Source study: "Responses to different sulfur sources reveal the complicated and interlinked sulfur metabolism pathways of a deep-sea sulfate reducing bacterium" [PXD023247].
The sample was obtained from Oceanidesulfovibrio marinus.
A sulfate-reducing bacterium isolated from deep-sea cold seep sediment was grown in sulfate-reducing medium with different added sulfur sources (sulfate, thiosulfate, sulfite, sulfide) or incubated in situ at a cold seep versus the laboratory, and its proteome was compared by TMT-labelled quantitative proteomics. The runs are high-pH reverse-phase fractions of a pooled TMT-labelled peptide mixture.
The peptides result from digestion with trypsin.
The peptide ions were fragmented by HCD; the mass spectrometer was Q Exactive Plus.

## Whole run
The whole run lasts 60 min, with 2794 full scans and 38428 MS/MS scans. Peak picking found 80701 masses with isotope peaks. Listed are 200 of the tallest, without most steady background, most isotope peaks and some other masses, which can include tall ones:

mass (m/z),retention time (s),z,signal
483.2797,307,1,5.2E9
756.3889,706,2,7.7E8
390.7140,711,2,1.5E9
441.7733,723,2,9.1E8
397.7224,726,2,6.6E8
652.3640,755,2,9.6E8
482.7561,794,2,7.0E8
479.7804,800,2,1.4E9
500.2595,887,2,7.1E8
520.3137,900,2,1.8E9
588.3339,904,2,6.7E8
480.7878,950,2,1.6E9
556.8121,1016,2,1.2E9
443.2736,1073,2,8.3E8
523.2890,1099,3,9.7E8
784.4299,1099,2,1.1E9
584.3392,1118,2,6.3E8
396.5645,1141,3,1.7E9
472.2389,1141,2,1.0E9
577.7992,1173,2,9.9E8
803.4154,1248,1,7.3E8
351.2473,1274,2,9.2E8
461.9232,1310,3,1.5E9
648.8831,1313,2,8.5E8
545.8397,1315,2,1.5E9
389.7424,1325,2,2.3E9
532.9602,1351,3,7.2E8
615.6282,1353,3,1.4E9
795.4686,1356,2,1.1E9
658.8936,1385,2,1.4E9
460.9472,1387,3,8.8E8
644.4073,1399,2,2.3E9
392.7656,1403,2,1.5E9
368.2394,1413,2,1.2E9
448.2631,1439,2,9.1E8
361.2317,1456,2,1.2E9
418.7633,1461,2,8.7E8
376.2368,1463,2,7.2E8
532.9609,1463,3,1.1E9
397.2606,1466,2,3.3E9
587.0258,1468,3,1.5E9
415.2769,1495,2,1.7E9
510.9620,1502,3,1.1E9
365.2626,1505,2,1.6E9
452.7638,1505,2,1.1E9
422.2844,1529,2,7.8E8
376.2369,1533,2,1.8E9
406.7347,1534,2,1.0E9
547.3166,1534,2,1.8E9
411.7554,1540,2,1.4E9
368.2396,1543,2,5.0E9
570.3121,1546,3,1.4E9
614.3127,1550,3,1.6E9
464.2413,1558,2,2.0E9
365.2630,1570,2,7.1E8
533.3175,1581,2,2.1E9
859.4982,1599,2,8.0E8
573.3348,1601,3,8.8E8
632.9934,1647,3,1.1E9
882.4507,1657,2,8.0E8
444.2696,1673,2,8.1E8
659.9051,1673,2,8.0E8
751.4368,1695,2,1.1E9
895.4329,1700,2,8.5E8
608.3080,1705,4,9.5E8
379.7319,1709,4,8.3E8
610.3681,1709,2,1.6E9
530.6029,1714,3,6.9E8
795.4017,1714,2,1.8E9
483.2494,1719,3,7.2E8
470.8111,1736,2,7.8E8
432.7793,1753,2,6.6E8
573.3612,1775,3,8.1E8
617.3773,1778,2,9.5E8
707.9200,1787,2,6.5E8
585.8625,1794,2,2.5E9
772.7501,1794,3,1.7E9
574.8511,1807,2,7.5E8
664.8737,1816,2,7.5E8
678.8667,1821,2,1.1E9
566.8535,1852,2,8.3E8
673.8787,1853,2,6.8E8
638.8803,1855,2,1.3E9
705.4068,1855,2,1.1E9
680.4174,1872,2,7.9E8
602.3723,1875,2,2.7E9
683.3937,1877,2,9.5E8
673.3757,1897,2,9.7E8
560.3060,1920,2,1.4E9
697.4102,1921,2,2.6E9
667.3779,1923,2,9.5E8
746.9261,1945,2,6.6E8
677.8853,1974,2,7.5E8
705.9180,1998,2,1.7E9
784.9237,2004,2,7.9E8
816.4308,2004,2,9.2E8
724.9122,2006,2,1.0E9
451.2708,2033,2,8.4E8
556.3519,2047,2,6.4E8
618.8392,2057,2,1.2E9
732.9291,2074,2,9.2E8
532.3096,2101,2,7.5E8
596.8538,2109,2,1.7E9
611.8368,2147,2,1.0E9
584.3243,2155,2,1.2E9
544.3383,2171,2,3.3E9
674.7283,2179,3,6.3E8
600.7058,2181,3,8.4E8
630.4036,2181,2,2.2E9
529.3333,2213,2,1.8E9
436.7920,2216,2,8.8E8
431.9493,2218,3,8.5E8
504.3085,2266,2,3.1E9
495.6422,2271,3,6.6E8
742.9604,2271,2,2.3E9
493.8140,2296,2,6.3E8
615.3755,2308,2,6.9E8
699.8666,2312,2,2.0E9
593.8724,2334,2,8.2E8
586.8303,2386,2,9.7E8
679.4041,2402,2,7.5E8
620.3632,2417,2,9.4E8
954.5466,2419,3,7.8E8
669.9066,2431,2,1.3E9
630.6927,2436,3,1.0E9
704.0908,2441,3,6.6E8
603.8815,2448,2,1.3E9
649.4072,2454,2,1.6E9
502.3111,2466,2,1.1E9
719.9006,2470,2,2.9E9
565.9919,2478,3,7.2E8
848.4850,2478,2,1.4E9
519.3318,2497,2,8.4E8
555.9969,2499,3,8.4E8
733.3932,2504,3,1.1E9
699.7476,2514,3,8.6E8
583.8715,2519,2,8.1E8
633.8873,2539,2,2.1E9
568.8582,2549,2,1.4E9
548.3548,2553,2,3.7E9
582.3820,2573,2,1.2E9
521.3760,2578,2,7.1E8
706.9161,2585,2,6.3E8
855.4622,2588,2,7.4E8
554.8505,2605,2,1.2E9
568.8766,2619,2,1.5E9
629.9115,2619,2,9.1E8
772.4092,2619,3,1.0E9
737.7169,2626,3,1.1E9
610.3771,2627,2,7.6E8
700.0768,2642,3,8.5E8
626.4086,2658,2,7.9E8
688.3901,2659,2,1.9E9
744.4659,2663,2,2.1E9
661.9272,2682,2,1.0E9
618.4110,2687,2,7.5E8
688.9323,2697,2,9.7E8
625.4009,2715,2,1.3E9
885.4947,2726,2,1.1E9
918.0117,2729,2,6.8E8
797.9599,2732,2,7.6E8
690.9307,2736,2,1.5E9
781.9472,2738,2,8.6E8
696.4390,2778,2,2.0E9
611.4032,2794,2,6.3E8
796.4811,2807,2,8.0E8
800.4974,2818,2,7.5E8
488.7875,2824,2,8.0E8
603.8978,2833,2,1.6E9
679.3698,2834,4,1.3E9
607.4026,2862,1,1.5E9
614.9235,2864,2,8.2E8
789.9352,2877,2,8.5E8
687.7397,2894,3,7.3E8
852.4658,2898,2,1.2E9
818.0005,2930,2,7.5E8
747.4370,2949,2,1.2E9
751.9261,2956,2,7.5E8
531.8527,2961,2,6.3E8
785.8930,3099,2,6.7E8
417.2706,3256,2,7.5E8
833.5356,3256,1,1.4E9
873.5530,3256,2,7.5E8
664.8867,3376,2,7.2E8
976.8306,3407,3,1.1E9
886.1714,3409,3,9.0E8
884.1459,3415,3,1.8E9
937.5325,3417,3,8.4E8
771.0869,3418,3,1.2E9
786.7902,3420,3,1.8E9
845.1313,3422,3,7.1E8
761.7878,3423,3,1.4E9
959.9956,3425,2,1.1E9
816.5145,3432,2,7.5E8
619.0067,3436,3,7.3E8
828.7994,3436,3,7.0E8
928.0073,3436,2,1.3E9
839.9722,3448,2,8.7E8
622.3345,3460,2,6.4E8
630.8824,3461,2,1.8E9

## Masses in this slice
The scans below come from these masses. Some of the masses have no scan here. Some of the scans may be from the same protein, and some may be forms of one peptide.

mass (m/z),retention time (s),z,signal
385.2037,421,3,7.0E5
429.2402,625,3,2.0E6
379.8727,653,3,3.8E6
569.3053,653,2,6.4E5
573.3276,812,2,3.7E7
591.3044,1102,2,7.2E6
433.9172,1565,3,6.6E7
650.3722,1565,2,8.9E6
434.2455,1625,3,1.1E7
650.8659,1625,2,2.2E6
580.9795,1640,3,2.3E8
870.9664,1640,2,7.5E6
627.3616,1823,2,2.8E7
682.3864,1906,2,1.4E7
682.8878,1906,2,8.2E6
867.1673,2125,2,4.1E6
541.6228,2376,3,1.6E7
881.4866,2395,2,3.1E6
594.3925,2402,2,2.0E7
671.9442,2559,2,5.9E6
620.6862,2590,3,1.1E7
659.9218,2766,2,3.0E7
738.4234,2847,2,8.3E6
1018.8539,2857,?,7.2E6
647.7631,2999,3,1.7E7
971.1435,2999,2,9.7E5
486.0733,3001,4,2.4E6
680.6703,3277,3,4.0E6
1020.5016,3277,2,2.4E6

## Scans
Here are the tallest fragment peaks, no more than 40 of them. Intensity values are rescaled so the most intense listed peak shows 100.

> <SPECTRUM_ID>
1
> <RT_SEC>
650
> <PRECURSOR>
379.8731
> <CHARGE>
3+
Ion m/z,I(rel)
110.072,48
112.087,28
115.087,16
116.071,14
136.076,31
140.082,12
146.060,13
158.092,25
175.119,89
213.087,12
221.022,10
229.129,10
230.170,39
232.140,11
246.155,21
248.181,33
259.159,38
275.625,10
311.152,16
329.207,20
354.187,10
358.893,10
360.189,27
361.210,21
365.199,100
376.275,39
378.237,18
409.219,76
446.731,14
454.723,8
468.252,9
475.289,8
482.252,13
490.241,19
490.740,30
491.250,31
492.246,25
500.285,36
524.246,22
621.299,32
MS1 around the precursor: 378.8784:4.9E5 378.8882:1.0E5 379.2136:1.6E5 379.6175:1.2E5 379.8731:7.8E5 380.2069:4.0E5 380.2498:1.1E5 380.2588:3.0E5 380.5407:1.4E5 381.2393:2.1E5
Assigned peaks:
m/z 112.087: immonium R-NH3
m/z 136.076: immonium Y
m/z 158.092: y1-NH3
m/z 175.119: y1
m/z 213.087: internal-PD
m/z 229.129: y2-NH3
m/z 230.170: tag ion
m/z 246.155: y2
m/z 259.159: b2++
m/z 311.152: y5++
m/z 361.210: b1
m/z 365.199: b4++
m/z 409.219: y3
m/z 446.731: b5++
m/z 482.252: b6++
m/z 500.285: b2-NH3
m/z 524.246: y4
m/z 621.299: y5
First choice: [TMT6plex]-MRPDYAR [0.99]
Source protein: Tetratricopeptide repeat protein (E8L03_02390, A0ABX6NB77)

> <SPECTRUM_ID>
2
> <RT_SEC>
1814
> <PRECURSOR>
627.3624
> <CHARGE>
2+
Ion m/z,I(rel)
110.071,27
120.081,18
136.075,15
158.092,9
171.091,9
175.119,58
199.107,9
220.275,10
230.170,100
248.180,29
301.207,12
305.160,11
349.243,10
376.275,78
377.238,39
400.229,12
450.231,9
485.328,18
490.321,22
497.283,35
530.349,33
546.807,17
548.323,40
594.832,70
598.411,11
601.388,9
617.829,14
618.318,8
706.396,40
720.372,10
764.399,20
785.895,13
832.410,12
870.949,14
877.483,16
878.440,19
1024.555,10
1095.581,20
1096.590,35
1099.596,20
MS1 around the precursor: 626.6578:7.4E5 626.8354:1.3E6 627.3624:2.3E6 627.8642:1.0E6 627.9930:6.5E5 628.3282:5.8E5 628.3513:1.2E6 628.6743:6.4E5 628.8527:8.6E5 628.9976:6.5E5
Assigned peaks:
m/z 120.081: immonium F
m/z 230.170: tag ion
m/z 349.243: a1
m/z 376.275: y1
m/z 377.238: b1
m/z 490.321: b2
m/z 548.323: y3
m/z 706.396: b4
m/z 764.399: y5
m/z 877.483: y6
m/z 878.440: b6
First choice: [TMT6plex]-FITDGDK[TMT6plex] [0.95]
Source protein: Sensory/regulatory protein RpfC (DQK91_09240, A0A6P1ZGW1)

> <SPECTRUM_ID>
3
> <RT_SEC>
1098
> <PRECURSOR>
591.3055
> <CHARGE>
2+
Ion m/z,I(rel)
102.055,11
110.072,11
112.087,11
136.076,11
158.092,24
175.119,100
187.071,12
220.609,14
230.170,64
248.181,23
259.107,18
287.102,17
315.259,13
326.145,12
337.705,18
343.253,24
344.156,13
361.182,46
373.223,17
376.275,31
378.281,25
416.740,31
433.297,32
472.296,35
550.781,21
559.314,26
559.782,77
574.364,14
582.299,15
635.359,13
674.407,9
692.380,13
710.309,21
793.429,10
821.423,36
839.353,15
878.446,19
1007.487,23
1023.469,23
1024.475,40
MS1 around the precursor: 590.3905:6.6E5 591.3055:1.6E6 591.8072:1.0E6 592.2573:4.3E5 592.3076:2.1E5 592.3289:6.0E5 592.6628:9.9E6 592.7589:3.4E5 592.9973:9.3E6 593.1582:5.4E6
Assigned peaks:
m/z 102.055: immonium E
m/z 112.087: immonium R-NH3
m/z 136.076: immonium Y
m/z 158.092: y1-NH3
m/z 175.119: y1
m/z 187.071: internal-GE
m/z 230.170: tag ion
m/z 315.259: a1
m/z 343.253: b1
m/z 344.156: y3-NH3
m/z 361.182: y3
m/z 472.296: b2
m/z 582.299: parent-H2O++
m/z 635.359: b3
m/z 692.380: b4
m/z 710.309: y6
m/z 793.429: a5
m/z 821.423: b5
m/z 839.353: y7
m/z 878.446: b6
m/z 1007.487: b7
First choice: [TMT6plex]-LEYGEGER [0.99]
Source protein: Uncharacterized protein (DQK91_13585, A0A6P1ZIB4)

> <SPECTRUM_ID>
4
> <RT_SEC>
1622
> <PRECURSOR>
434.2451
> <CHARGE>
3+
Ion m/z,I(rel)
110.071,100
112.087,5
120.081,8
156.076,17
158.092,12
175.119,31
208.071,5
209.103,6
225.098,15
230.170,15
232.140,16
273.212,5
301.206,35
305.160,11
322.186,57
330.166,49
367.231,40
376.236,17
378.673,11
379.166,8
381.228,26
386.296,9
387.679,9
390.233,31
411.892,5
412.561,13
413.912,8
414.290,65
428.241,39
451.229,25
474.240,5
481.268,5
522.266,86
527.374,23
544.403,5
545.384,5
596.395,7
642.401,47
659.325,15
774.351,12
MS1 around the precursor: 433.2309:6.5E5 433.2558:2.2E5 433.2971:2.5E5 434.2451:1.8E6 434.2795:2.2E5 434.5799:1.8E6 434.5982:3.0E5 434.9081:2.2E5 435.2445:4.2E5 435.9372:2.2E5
Assigned peaks:
m/z 110.071: immonium H
m/z 112.087: immonium R-NH3
m/z 120.081: immonium F
m/z 158.092: y1-NH3
m/z 175.119: y1
m/z 209.103: internal-HA
m/z 230.170: tag ion
m/z 273.212: a1
m/z 301.206: b1
m/z 305.160: y2-NH3
m/z 322.186: y2
m/z 330.166: y5++
m/z 378.673: y6-H2O++
m/z 379.166: y6-NH3++
m/z 381.228: b5-H2O++
m/z 386.296: a2
m/z 387.679: y6++
m/z 390.233: b5++
m/z 414.290: b2
m/z 428.241: parent-H2O+++
m/z 451.229: y3
m/z 481.268: b7-H2O++
m/z 522.266: y4
m/z 527.374: b3
m/z 642.401: b4
m/z 659.325: y5
m/z 774.351: y6
First choice: [TMT6plex]-ALLN[Deamidated]HAEFR [0.99]
Source protein: Redox-sensing transcriptional repressor Rex (rex, A0A6P1ZL15)

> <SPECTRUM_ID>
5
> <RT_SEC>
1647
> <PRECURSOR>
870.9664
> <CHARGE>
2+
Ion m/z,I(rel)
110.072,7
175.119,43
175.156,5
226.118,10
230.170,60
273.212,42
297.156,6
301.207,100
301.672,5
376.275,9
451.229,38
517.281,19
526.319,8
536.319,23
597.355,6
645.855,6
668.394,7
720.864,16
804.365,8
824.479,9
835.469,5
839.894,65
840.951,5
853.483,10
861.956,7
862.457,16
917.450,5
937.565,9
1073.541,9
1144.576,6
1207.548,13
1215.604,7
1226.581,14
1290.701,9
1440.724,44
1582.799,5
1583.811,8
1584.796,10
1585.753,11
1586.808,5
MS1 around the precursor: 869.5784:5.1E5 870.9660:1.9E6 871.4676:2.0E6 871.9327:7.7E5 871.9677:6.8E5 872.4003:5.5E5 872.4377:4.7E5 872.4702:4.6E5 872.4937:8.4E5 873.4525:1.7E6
Assigned peaks:
m/z 110.072: immonium H
m/z 175.119: y1
m/z 226.118: internal-PQ
m/z 230.170: tag ion
m/z 273.212: a1
m/z 297.156: internal-PQA
m/z 301.207: b1
m/z 451.229: y3
m/z 526.319: b3
m/z 597.355: b4
m/z 645.855: b11++
m/z 668.394: b5
m/z 720.864: y13++
m/z 804.365: y6
m/z 824.479: b7
m/z 861.956: parent-H2O++
m/z 862.457: parent-NH3++
m/z 917.450: y7
m/z 937.565: b8
m/z 1073.541: y9
m/z 1144.576: y10
m/z 1215.604: y11
m/z 1290.701: b11
m/z 1440.724: y13
First choice: [TMT6plex]-APQAAGVIHTDFER [0.99]
Source protein: Ribosome-binding ATPase YchF (ychF, A0A6P1ZN81)

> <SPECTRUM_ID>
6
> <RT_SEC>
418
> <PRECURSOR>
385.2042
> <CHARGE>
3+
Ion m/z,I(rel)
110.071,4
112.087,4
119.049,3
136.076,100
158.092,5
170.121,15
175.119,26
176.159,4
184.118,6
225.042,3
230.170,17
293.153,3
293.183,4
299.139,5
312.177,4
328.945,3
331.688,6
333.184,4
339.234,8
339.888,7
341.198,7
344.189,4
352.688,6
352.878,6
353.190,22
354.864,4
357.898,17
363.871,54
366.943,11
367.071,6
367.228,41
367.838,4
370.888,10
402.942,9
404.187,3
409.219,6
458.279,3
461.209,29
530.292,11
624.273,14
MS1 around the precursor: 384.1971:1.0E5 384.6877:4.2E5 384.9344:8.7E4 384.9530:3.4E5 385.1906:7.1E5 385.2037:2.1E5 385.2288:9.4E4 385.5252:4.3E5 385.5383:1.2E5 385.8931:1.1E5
Assigned peaks:
m/z 112.087: immonium R-NH3
m/z 136.076: immonium Y
m/z 158.092: y1-NH3
m/z 175.119: y1
m/z 230.170: tag ion
m/z 363.871: parent-CH4SO+++
m/z 409.219: y3
First choice: [TMT6plex]-M[Oxidation]RPDYAR [0.85]
Source protein: Tetratricopeptide repeat protein (E8L03_02390, A0ABX6NB77)

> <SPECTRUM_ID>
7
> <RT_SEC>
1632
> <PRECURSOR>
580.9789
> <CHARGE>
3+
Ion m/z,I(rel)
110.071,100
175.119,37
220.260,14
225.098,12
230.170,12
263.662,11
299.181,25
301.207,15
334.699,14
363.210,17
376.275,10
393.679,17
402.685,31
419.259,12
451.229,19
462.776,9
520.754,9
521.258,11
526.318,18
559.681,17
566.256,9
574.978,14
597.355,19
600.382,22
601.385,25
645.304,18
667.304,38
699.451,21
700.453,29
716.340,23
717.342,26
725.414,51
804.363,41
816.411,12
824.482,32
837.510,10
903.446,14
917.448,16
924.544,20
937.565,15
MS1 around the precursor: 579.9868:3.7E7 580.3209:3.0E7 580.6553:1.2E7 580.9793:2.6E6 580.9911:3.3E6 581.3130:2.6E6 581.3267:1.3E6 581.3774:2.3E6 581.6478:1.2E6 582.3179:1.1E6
The same neutral mass as scan 5, in a different charge state and at about the same time. The peaks in common include scan 5's b3, b4, b7, b8, y1, y3, y6 and y7.
Assigned peaks:
m/z 110.071: immonium H
m/z 175.119: y1
m/z 230.170: tag ion
m/z 301.207: b1
m/z 393.679: y6-H2O++
m/z 402.685: y6++
m/z 451.229: y3
m/z 526.318: b3
m/z 566.256: y4
m/z 574.978: parent-H2O+++
m/z 597.355: b4
m/z 667.304: y5
m/z 725.414: b6
m/z 804.363: y6
m/z 824.482: b7
m/z 917.448: y7
m/z 937.565: b8
First choice: [TMT6plex]-APQAAGVIHTDFER [0.99]
Source protein: Ribosome-binding ATPase YchF (ychF, A0A6P1ZN81)
Looks chimeric with: [TMT6plex]-DEGNAVSHVQLLAR (3+), giving y5 600.382, b4 645.304, y6 699.451, b5 716.340

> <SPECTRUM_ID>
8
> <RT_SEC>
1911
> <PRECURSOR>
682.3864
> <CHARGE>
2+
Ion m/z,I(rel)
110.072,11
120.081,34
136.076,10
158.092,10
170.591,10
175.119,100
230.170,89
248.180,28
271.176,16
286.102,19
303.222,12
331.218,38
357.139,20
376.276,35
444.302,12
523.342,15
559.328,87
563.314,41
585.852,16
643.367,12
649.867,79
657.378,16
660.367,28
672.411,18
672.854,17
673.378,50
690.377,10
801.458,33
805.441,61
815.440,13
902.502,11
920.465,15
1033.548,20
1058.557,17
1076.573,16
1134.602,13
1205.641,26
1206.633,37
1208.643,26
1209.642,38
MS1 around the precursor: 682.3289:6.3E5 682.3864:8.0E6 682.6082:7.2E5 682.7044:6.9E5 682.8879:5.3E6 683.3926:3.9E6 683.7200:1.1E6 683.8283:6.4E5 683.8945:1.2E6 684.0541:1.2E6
Assigned peaks:
m/z 158.092: y1-NH3
m/z 175.119: y1
m/z 230.170: tag ion
m/z 271.176: y2-NH3
m/z 303.222: a1
m/z 331.218: b1
m/z 444.302: b2
m/z 559.328: b3
m/z 563.314: y5
m/z 672.411: b4
m/z 673.378: parent-H2O++
m/z 801.458: b5
m/z 805.441: y7
m/z 902.502: b6
m/z 920.465: y8
m/z 1033.548: y9
m/z 1058.557: b8-H2O
m/z 1076.573: b8
First choice: [TMT6plex]-TIDLETSSIR [0.99]
Source protein: Uncharacterized protein (DQK91_10070, A0A6P1ZGU1)

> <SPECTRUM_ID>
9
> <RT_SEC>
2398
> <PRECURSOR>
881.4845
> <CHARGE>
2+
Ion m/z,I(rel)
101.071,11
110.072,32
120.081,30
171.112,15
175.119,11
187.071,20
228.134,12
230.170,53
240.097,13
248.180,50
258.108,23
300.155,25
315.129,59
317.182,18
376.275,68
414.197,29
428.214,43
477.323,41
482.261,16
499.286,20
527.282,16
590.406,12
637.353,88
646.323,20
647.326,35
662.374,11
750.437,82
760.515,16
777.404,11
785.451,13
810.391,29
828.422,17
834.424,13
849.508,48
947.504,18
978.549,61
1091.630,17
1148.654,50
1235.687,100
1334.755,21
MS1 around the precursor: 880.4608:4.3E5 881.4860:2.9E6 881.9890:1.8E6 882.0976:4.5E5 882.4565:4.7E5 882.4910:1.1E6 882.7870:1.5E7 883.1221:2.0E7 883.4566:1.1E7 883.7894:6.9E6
Assigned peaks:
m/z 101.071: immonium Q
m/z 171.112: b2
m/z 187.071: internal-GE
m/z 228.134: internal-QV
m/z 230.170: tag ion
m/z 240.097: internal-EQ-H2O
m/z 258.108: internal-EQ
m/z 300.155: b3
m/z 315.129: internal-GEQ
m/z 376.275: y1
m/z 414.197: internal-GEQV
m/z 428.214: b4
m/z 477.323: y2
m/z 499.286: a5
m/z 527.282: b5
m/z 637.353: y3
m/z 750.437: y4
m/z 849.508: y5
m/z 978.549: y6
m/z 1091.630: y7
m/z 1148.654: y8
m/z 1235.687: y9
m/z 1334.755: y10
First choice: IGEQVSGLEVLC[Carbamidomethyl]TK[TMT6plex] [0.99]
Source protein: Redox-sensing transcriptional repressor Rex (rex, A0A6P1ZL15)

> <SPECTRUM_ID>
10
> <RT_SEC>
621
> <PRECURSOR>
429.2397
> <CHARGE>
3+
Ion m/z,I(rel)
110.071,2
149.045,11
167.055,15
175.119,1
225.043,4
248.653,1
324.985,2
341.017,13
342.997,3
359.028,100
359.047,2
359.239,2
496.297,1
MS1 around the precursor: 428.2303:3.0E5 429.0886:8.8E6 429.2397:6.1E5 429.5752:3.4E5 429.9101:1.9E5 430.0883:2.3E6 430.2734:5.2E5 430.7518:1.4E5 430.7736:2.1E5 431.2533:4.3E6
Assigned peaks:
m/z 110.071: immonium H
m/z 175.119: y1
m/z 248.653: y4++
m/z 359.239: y3
m/z 496.297: y4
First choice: [TMT6plex]-EVGSSTHLAR [0.90]
Source protein: P-type Zn(2+) transporter (E8L03_08715, A0ABX6NNJ6)

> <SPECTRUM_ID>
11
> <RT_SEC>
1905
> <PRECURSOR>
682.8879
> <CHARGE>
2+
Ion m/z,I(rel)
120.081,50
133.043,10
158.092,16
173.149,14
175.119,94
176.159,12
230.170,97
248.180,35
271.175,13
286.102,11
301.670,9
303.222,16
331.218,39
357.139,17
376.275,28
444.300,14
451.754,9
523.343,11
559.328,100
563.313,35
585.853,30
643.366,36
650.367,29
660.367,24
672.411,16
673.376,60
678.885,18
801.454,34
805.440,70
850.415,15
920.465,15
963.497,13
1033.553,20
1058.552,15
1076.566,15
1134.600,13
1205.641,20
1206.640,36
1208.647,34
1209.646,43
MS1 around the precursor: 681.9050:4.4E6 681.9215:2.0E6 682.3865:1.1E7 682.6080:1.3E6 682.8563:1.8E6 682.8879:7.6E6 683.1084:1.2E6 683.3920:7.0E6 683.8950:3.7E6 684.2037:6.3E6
Assigned peaks:
m/z 158.092: y1-NH3
m/z 175.119: y1
m/z 230.170: tag ion
m/z 271.175: y2-NH3
m/z 303.222: a1
m/z 331.218: b1
m/z 444.300: b2
m/z 559.328: b3
m/z 563.313: y5
m/z 672.411: b4
m/z 673.376: parent-H2O++
m/z 801.454: b5
m/z 805.440: y7
m/z 920.465: y8
m/z 1033.553: y9
m/z 1058.552: b8-H2O
m/z 1076.566: b8
First choice: [TMT6plex]-TIDLETSSIR as its M+1 isotope [0.99]
Source protein: Uncharacterized protein (DQK91_10070, A0A6P1ZGU1)

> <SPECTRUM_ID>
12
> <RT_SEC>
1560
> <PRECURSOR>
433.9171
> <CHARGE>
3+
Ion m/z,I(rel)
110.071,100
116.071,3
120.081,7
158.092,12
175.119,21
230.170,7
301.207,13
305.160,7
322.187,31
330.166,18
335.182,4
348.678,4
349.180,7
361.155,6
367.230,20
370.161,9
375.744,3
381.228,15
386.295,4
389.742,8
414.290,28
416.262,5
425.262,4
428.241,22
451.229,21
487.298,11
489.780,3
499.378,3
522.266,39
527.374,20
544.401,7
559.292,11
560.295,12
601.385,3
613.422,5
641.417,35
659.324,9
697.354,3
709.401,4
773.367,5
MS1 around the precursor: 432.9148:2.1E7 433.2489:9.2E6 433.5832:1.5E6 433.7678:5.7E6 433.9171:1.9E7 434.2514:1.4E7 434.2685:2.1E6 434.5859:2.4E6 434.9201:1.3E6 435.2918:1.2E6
Against scan 4, the neutral mass is about 0.98 Da lighter. The peaks in common include scan 4's b2, b3, y1, y2, y3, y4, y5 and y5++. Moved by the same mass, divided by the ion's charge: that scan's b4 to 641.417, b5++ to 389.742, y6 to 773.367.
Assigned peaks:
m/z 110.071: immonium H
m/z 120.081: immonium F
m/z 158.092: y1-NH3
m/z 175.119: y1
m/z 230.170: tag ion
m/z 301.207: b1
m/z 305.160: y2-NH3
m/z 322.187: y2
m/z 330.166: y5++
m/z 381.228: b5-NH3++
m/z 386.295: a2
m/z 389.742: b5++
m/z 414.290: b2
m/z 425.262: b6++
m/z 428.241: parent-NH3+++
m/z 451.229: y3
m/z 489.780: b7++
m/z 499.378: a3
m/z 522.266: y4
m/z 527.374: b3
m/z 613.422: a4
m/z 641.417: b4
m/z 659.324: y5
m/z 773.367: y6
First choice: [TMT6plex]-ALLNHAEFR [0.99]
Source protein: Redox-sensing transcriptional repressor Rex (rex, A0A6P1ZL15)

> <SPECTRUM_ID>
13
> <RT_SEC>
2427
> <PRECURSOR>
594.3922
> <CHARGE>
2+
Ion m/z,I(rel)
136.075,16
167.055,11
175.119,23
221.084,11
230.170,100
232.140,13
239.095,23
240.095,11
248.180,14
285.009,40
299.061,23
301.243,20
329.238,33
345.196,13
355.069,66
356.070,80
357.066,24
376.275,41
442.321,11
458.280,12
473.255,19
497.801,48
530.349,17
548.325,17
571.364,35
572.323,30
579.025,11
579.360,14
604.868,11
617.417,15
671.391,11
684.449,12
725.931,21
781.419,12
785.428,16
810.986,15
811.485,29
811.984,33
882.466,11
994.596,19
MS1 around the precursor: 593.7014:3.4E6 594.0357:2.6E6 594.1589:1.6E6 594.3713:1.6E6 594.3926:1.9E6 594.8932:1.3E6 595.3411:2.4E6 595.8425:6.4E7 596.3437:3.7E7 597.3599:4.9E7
Assigned peaks:
m/z 230.170: tag ion
m/z 345.196: b1
m/z 376.275: y1
m/z 458.280: b2
m/z 571.364: b3
m/z 617.417: y4
First choice: [TMT6plex]-DLIGAIK[TMT6plex] [0.90]
Source protein: Redox-sensing transcriptional repressor Rex (rex, A0A6P1ZL15)
Looks chimeric with: [TMT6plex]-AGDVVNLTGTIYTAR (3+), giving y1 175.119, b3 473.255, b4 572.323, b5 671.391, y7 781.419, y8 882.466

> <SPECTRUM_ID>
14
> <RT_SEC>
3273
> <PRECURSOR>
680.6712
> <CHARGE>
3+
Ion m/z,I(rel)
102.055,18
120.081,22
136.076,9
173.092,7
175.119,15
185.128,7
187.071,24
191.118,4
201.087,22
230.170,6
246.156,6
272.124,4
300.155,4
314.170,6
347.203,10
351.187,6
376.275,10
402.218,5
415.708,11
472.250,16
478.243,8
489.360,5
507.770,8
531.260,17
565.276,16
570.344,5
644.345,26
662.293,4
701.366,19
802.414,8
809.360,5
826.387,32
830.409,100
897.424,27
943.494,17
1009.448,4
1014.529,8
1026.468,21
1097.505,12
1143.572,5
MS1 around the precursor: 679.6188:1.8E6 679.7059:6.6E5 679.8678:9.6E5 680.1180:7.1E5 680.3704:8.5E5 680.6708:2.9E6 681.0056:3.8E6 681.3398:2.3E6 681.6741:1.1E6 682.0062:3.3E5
Assigned peaks:
m/z 102.055: immonium E
m/z 120.081: immonium F
m/z 173.092: internal-TA
m/z 175.119: y1
m/z 185.128: internal-LA
m/z 187.071: internal-GE
m/z 201.087: internal-AE
m/z 230.170: tag ion
m/z 246.156: y2
m/z 272.124: internal-AEA
m/z 300.155: internal-EIG
m/z 314.170: internal-ELA
m/z 347.203: y3
m/z 402.218: b2
m/z 478.243: y4
m/z 531.260: b3
m/z 565.276: y5
m/z 644.345: b4
m/z 662.293: y6-NH3
m/z 701.366: b5
m/z 802.414: a6
m/z 809.360: y7-NH3
m/z 826.387: y7
m/z 830.409: b6
m/z 897.424: y8
m/z 943.494: b7
m/z 1009.448: y9-NH3
m/z 1014.529: b8
m/z 1026.468: y9
m/z 1097.505: y10
m/z 1143.572: b9
First choice: [TMT6plex]-GDEIGELAEAFNSMTAR [0.99]
Source protein: Sensory/regulatory protein RpfC (DQK91_09240, A0A6P1ZGW1)

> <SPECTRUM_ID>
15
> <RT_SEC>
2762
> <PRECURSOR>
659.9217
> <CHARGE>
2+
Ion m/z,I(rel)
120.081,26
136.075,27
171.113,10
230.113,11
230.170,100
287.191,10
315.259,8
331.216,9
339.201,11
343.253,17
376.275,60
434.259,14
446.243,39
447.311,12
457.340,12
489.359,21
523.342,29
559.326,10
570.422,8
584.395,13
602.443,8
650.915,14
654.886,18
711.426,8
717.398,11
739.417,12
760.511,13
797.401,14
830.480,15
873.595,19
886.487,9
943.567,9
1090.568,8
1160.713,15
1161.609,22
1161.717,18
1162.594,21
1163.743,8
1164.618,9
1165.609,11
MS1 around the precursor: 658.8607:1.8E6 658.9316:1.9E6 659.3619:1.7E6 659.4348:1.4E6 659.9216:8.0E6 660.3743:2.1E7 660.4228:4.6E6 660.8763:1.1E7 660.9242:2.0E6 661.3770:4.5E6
Assigned peaks:
m/z 230.170: tag ion
m/z 331.216: b1
m/z 376.275: y1
m/z 446.243: b2
m/z 489.359: y2
m/z 559.326: b3
m/z 602.443: y3
m/z 650.915: parent-H2O++
m/z 717.398: b5
m/z 760.511: y5
m/z 830.480: b6
m/z 873.595: y6
m/z 943.567: b7
First choice: [TMT6plex]-TDLSALLK[TMT6plex] [0.99]
Source protein: Sensory/regulatory protein RpfC (DQK91_09240, A0A6P1ZGW1)

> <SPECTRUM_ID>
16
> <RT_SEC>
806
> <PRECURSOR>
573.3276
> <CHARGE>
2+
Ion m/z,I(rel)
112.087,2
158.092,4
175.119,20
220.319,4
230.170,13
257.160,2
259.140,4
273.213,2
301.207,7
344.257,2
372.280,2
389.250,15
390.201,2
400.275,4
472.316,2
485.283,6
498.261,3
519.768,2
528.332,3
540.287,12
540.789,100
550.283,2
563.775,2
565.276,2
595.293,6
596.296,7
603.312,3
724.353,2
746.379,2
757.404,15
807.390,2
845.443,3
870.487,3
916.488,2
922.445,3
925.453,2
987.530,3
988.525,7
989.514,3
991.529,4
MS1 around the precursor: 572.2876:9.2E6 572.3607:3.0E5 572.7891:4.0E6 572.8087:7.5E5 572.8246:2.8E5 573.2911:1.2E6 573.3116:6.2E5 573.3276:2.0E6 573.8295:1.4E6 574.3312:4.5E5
Assigned peaks:
m/z 112.087: immonium R-NH3
m/z 158.092: y1-NH3
m/z 175.119: y1
m/z 230.170: tag ion
m/z 259.140: y2-NH3
m/z 273.213: a1
m/z 301.207: b1
m/z 372.280: a2
m/z 389.250: y3
m/z 400.275: b2
m/z 528.332: b3
m/z 746.379: y7
m/z 757.404: b6
m/z 845.443: y8
m/z 870.487: b7
First choice: [TMT6plex]-AVQGGDITR [0.99]
Source protein: Sensory/regulatory protein RpfC (DQK91_09240, A0A6P1ZGW1)

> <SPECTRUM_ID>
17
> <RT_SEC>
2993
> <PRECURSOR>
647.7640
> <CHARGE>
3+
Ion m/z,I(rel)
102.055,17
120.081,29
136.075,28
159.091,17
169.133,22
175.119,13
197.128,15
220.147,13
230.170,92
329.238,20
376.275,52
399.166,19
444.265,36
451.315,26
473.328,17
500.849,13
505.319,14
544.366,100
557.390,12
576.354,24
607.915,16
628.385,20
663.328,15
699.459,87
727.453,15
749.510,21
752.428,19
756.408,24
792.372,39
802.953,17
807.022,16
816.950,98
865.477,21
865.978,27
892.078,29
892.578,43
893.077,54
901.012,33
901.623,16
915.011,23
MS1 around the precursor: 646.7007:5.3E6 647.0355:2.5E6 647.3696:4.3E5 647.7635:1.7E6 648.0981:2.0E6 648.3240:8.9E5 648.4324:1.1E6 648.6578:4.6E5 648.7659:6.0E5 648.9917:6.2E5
Assigned peaks:
m/z 230.170: tag ion
m/z 329.238: b1
m/z 376.275: y1
m/z 444.265: b2
m/z 451.315: y4++
m/z 500.849: y5++
m/z 544.366: y3
m/z 557.390: y6++
m/z 607.915: y7++
m/z 628.385: b4
m/z 699.459: b9++
m/z 727.453: b5
m/z 749.510: y10++
m/z 807.022: y11++
m/z 901.623: y4
First choice: [TMT6plex]-VDALVTLVK[TMT6plex]PAK[TMT6plex] [0.99]
Source protein: Ribosome-binding ATPase YchF (ychF, A0A6P1ZN81)

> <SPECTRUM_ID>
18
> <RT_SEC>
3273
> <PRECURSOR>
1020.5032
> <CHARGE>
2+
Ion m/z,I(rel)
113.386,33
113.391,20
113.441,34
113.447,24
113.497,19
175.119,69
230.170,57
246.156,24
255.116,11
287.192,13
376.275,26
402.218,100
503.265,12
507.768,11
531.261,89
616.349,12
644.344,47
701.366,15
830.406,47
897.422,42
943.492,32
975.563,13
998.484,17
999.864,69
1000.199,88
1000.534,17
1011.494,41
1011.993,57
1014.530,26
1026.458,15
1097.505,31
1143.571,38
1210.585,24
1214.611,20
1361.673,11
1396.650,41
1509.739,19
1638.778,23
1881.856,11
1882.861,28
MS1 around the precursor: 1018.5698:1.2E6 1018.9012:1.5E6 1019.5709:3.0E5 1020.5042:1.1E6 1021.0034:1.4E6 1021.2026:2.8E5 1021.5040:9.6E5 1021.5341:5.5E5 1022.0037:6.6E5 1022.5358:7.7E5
The same neutral mass as scan 14, at another charge and at about the same time. The peaks in common include that scan's b7, b8, b9, y1, y2, y8, y9 and y10.
Assigned peaks:
m/z 175.119: y1
m/z 230.170: tag ion
m/z 246.156: y2
m/z 287.192: b1
m/z 402.218: b2
m/z 503.265: a3
m/z 531.261: b3
m/z 616.349: a4
m/z 644.344: b4
m/z 701.366: b5
m/z 830.406: b6
m/z 897.422: y8
m/z 943.492: b7
m/z 1011.494: parent-H2O++
m/z 1011.993: parent-NH3++
m/z 1014.530: b8
m/z 1026.458: y9
m/z 1097.505: y10
m/z 1143.571: b9
m/z 1210.585: y11
m/z 1214.611: b10
m/z 1361.673: b11
m/z 1396.650: y13
m/z 1509.739: y14
m/z 1638.778: y15
First choice: [TMT6plex]-GDEIGELAEAFNSMTAR [0.99]
Source protein: Sensory/regulatory protein RpfC (DQK91_09240, A0A6P1ZGW1)

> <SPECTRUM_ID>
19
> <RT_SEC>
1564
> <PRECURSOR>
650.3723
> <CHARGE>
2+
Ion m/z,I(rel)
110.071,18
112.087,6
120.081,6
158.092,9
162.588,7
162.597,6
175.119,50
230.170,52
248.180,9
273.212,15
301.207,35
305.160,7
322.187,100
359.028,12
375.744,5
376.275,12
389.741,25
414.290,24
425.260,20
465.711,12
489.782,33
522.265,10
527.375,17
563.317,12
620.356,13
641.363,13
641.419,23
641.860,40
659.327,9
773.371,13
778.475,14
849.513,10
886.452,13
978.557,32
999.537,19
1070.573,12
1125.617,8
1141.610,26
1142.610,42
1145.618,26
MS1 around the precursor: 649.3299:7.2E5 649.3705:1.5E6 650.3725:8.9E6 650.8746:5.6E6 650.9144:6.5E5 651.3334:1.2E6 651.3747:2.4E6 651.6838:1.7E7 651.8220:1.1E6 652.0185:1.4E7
The same neutral mass as scan 12, in a different charge state and at about the same time. Shared peaks include scan 12's b5++, b6++, b7++, y1, y2, y4, y5 and y6.
Assigned peaks:
m/z 110.071: immonium H
m/z 112.087: immonium R-NH3
m/z 120.081: immonium F
m/z 158.092: y1-NH3
m/z 175.119: y1
m/z 230.170: tag ion
m/z 273.212: a1
m/z 301.207: b1
m/z 305.160: y2-NH3
m/z 322.187: y2
m/z 389.741: b5++
m/z 414.290: b2
m/z 425.260: b6++
m/z 489.782: b7++
m/z 522.265: y4
m/z 527.375: b3
m/z 563.317: b8++
m/z 641.363: parent-H2O++
m/z 641.419: b4
m/z 641.860: parent-NH3++
m/z 659.327: y5
m/z 773.371: y6
m/z 778.475: b5
m/z 849.513: b6
m/z 886.452: y7
m/z 978.557: b7
m/z 999.537: y8
m/z 1125.617: b8
First choice: [TMT6plex]-ALLNHAEFR [0.99]
Source protein: Redox-sensing transcriptional repressor Rex (rex, A0A6P1ZL15)

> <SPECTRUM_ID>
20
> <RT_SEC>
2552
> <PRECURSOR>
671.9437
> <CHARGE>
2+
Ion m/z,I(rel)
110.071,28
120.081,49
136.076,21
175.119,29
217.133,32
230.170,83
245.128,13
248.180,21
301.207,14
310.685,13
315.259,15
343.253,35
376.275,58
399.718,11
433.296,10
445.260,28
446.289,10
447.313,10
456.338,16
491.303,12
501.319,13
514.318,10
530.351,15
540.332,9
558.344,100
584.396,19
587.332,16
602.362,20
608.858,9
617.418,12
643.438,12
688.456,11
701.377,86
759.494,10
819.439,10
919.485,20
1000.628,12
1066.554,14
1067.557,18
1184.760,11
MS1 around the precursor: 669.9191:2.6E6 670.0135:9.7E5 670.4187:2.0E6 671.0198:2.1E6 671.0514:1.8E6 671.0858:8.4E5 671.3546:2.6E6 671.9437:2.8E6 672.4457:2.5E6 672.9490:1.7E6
Assigned peaks: -
First choice: unknown

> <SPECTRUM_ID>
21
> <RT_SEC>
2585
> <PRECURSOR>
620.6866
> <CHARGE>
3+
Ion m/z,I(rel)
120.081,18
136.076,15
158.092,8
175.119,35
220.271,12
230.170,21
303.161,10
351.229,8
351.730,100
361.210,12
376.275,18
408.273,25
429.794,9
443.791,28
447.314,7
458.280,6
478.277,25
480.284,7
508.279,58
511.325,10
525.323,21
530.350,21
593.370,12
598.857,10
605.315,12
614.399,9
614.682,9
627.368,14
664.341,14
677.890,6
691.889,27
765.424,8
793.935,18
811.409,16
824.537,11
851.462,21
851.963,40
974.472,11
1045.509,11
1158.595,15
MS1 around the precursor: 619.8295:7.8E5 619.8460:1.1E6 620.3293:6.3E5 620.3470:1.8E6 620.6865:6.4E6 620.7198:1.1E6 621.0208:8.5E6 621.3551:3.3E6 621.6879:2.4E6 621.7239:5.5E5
Assigned peaks:
m/z 120.081: immonium F
m/z 136.076: immonium Y
m/z 158.092: y1-NH3
m/z 175.119: y1
m/z 230.170: tag ion
m/z 351.730: b2++
m/z 408.273: b3++
m/z 443.791: b4++
m/z 478.277: y4
m/z 525.323: b5++
m/z 598.857: b6++
m/z 614.682: parent-H2O+++
m/z 627.368: b7++
m/z 664.341: y6
m/z 691.889: b8++
m/z 765.424: b9++
m/z 793.935: b10++
m/z 811.409: y7
m/z 974.472: y8
m/z 1045.509: y9
m/z 1158.595: y10
First choice: [TMT6plex]-K[TMT6plex]DLAYFGEFGVR [0.99]
Source protein: Redox-sensing transcriptional repressor Rex (rex, A0A6P1ZL15)

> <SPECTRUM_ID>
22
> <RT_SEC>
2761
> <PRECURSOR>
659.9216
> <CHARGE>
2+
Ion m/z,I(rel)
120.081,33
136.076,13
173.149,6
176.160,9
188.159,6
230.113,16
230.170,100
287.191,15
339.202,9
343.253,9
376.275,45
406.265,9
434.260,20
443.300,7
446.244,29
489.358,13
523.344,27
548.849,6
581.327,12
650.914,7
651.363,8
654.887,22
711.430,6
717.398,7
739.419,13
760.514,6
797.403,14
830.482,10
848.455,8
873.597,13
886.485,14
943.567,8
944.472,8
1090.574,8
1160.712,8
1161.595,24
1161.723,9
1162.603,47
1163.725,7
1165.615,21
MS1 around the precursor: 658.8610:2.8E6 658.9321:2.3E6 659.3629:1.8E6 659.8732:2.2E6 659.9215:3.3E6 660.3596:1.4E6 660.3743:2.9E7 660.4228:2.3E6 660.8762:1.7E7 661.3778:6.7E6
Same precursor as scan 15 and at about the same time. Recurring here: that scan's b2, b5, b6, b7, y1, y2, y5 and y6.
Assigned peaks:
m/z 230.170: tag ion
m/z 376.275: y1
m/z 446.244: b2
m/z 489.358: y2
m/z 650.914: parent-H2O++
m/z 717.398: b5
m/z 760.514: y5
m/z 830.482: b6
m/z 873.597: y6
m/z 943.567: b7
First choice: [TMT6plex]-TDLSALLK[TMT6plex] [0.99]
Source protein: Sensory/regulatory protein RpfC (DQK91_09240, A0A6P1ZGW1)
Looks chimeric with: [TMT6plex]-GFFSEFK[TMT6plex] (2+), giving b2 434.260, y2 523.344, b3 581.327, y4 739.419, b5 797.403, y5 886.485, b6 944.472

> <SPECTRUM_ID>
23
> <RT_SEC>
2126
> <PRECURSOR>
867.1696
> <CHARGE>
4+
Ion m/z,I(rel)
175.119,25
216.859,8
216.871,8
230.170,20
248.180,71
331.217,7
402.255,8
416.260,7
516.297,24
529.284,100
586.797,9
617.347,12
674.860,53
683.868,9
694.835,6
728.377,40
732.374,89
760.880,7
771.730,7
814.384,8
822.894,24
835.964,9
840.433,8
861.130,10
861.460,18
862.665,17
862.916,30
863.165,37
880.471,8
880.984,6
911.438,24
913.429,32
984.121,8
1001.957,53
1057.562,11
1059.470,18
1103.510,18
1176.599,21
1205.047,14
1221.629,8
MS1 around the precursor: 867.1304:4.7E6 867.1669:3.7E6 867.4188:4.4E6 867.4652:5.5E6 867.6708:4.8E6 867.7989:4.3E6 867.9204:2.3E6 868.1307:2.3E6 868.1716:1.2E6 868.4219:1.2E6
Assigned peaks: -
First choice: no reliable match

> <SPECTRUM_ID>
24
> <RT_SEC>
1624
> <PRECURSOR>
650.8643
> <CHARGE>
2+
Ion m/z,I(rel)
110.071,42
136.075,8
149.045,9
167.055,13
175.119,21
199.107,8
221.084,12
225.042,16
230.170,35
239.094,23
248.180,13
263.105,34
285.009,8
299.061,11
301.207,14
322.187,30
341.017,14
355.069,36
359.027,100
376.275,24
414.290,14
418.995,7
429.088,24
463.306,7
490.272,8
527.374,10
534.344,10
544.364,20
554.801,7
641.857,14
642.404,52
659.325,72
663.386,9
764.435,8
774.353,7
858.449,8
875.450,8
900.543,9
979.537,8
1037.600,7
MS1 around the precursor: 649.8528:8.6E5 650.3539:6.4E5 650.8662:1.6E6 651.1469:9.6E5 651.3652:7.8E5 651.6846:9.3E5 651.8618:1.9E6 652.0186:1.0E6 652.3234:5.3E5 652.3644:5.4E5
The same neutral mass as scan 4, at another charge and at about the same time. Shared peaks include that scan's b1, b2, b3, b4, y1, y2, y5 and y6.
Assigned peaks:
m/z 110.071: immonium H
m/z 175.119: y1
m/z 230.170: tag ion
m/z 301.207: b1
m/z 322.187: y2
m/z 414.290: b2
m/z 490.272: b7++
m/z 527.374: b3
m/z 554.801: b8-H2O++
m/z 641.857: parent-H2O++
m/z 642.404: b4
m/z 659.325: y5
m/z 774.353: y6
m/z 979.537: b7
First choice: [TMT6plex]-ALLN[Deamidated]HAEFR [0.99]
Source protein: Redox-sensing transcriptional repressor Rex (rex, A0A6P1ZL15)

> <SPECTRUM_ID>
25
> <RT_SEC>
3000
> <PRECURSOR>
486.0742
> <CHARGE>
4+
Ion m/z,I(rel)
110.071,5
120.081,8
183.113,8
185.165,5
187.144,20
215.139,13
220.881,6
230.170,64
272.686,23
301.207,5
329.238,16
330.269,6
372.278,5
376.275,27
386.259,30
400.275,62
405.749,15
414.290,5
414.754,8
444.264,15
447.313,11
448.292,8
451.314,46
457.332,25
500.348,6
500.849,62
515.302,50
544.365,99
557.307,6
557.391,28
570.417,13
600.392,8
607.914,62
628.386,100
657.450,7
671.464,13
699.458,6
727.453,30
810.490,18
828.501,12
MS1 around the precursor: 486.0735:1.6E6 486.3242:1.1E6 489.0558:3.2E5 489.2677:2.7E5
Same neutral mass as scan 17, at another charge and at about the same time. Recurring here: scan 17's b5, b9++, y1, y3, y4++, y5++, y6++ and y7++.
Assigned peaks:
m/z 187.144: internal-TL-CO
m/z 215.139: internal-TL
m/z 230.170: tag ion
m/z 272.686: y3++
m/z 329.238: b1
m/z 376.275: y1
m/z 444.264: b2
m/z 447.313: y2
m/z 451.314: y4++
m/z 457.332: internal-VK[TMT6plex]
m/z 500.849: y5++
m/z 515.302: b3
m/z 544.365: y3
m/z 557.391: y6++
m/z 570.417: internal-LVK[TMT6plex]
m/z 600.392: a4
m/z 607.914: y7++
m/z 628.386: b4
m/z 657.450: y8++
m/z 671.464: internal-TLVK[TMT6plex]
m/z 699.458: b9++
m/z 727.453: b5
m/z 810.490: b6-H2O
m/z 828.501: b6
First choice: [TMT6plex]-VDALVTLVK[TMT6plex]PAK[TMT6plex] [0.99]
Source protein: Ribosome-binding ATPase YchF (ychF, A0A6P1ZN81)

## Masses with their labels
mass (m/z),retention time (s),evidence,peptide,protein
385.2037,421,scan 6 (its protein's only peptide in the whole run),[TMT6plex]-M[Oxidation]RPDYAR,Tetratricopeptide repeat protein (A0ABX6NB77) (rests on one peptide)
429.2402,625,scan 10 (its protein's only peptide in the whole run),[TMT6plex]-EVGSSTHLAR,P-type Zn(2+) transporter (A0ABX6NNJ6) (rests on one peptide)
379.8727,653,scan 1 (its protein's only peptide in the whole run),[TMT6plex]-MRPDYAR,Tetratricopeptide repeat protein (A0ABX6NB77) (rests on one peptide)
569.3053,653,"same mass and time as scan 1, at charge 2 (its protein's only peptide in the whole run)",[TMT6plex]-MRPDYAR,Tetratricopeptide repeat protein (A0ABX6NB77) (rests on one peptide)
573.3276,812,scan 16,[TMT6plex]-AVQGGDITR,Sensory/regulatory protein RpfC (A0A6P1ZGW1)
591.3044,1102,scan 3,[TMT6plex]-LEYGEGER,Uncharacterized protein (A0A6P1ZIB4)
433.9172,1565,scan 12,[TMT6plex]-ALLNHAEFR,rex
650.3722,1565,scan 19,[TMT6plex]-ALLNHAEFR,rex
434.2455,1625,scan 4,[TMT6plex]-ALLN[Deamidated]HAEFR,rex
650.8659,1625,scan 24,[TMT6plex]-ALLN[Deamidated]HAEFR,rex
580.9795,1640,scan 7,[TMT6plex]-APQAAGVIHTDFER,ychF
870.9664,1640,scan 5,[TMT6plex]-APQAAGVIHTDFER,ychF
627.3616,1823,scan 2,[TMT6plex]-FITDGDK[TMT6plex],Sensory/regulatory protein RpfC (A0A6P1ZGW1)
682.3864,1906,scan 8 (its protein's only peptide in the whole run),[TMT6plex]-TIDLETSSIR,Uncharacterized protein (A0A6P1ZGU1) (rests on one peptide)
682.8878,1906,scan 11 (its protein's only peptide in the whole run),[TMT6plex]-TIDLETSSIR as its M+1 isotope,Uncharacterized protein (A0A6P1ZGU1) (rests on one peptide)
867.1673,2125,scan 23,unknown,-
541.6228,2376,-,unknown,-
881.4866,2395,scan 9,IGEQVSGLEVLC[Carbamidomethyl]TK[TMT6plex],rex
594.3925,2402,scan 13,[TMT6plex]-DLIGAIK[TMT6plex],rex
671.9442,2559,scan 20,unknown,-
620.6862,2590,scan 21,[TMT6plex]-K[TMT6plex]DLAYFGEFGVR,rex
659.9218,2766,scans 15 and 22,[TMT6plex]-TDLSALLK[TMT6plex],Sensory/regulatory protein RpfC (A0A6P1ZGW1)
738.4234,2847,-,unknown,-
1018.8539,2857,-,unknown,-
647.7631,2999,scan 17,[TMT6plex]-VDALVTLVK[TMT6plex]PAK[TMT6plex],ychF
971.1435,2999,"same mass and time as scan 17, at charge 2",[TMT6plex]-VDALVTLVK[TMT6plex]PAK[TMT6plex],ychF
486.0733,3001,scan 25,[TMT6plex]-VDALVTLVK[TMT6plex]PAK[TMT6plex],ychF
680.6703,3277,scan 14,[TMT6plex]-GDEIGELAEAFNSMTAR,Sensory/regulatory protein RpfC (A0A6P1ZGW1)
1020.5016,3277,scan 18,[TMT6plex]-GDEIGELAEAFNSMTAR,Sensory/regulatory protein RpfC (A0A6P1ZGW1)

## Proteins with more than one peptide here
- Scans 2, 14, 15, 16, 18 and 22: 4 peptides of Sensory/regulatory protein RpfC (DQK91_09240, A0A6P1ZGW1). These scans cover residues 343-351, 358-374, 481-487 and 899-906 of its 916 residues.
- Scans 4, 9, 12, 13, 19, 21 and 24: 4 peptides of Redox-sensing transcriptional repressor Rex (rex, A0A6P1ZL15). These scans cover residues 58-69, 77-83, 105-113 and 130-143 of its 219 residues.
- Scans 5, 7, 17 and 25: 2 peptides of Ribosome-binding ATPase YchF (ychF, A0A6P1ZN81). These scans cover residues 52-63 and 302-315 of its 364 residues.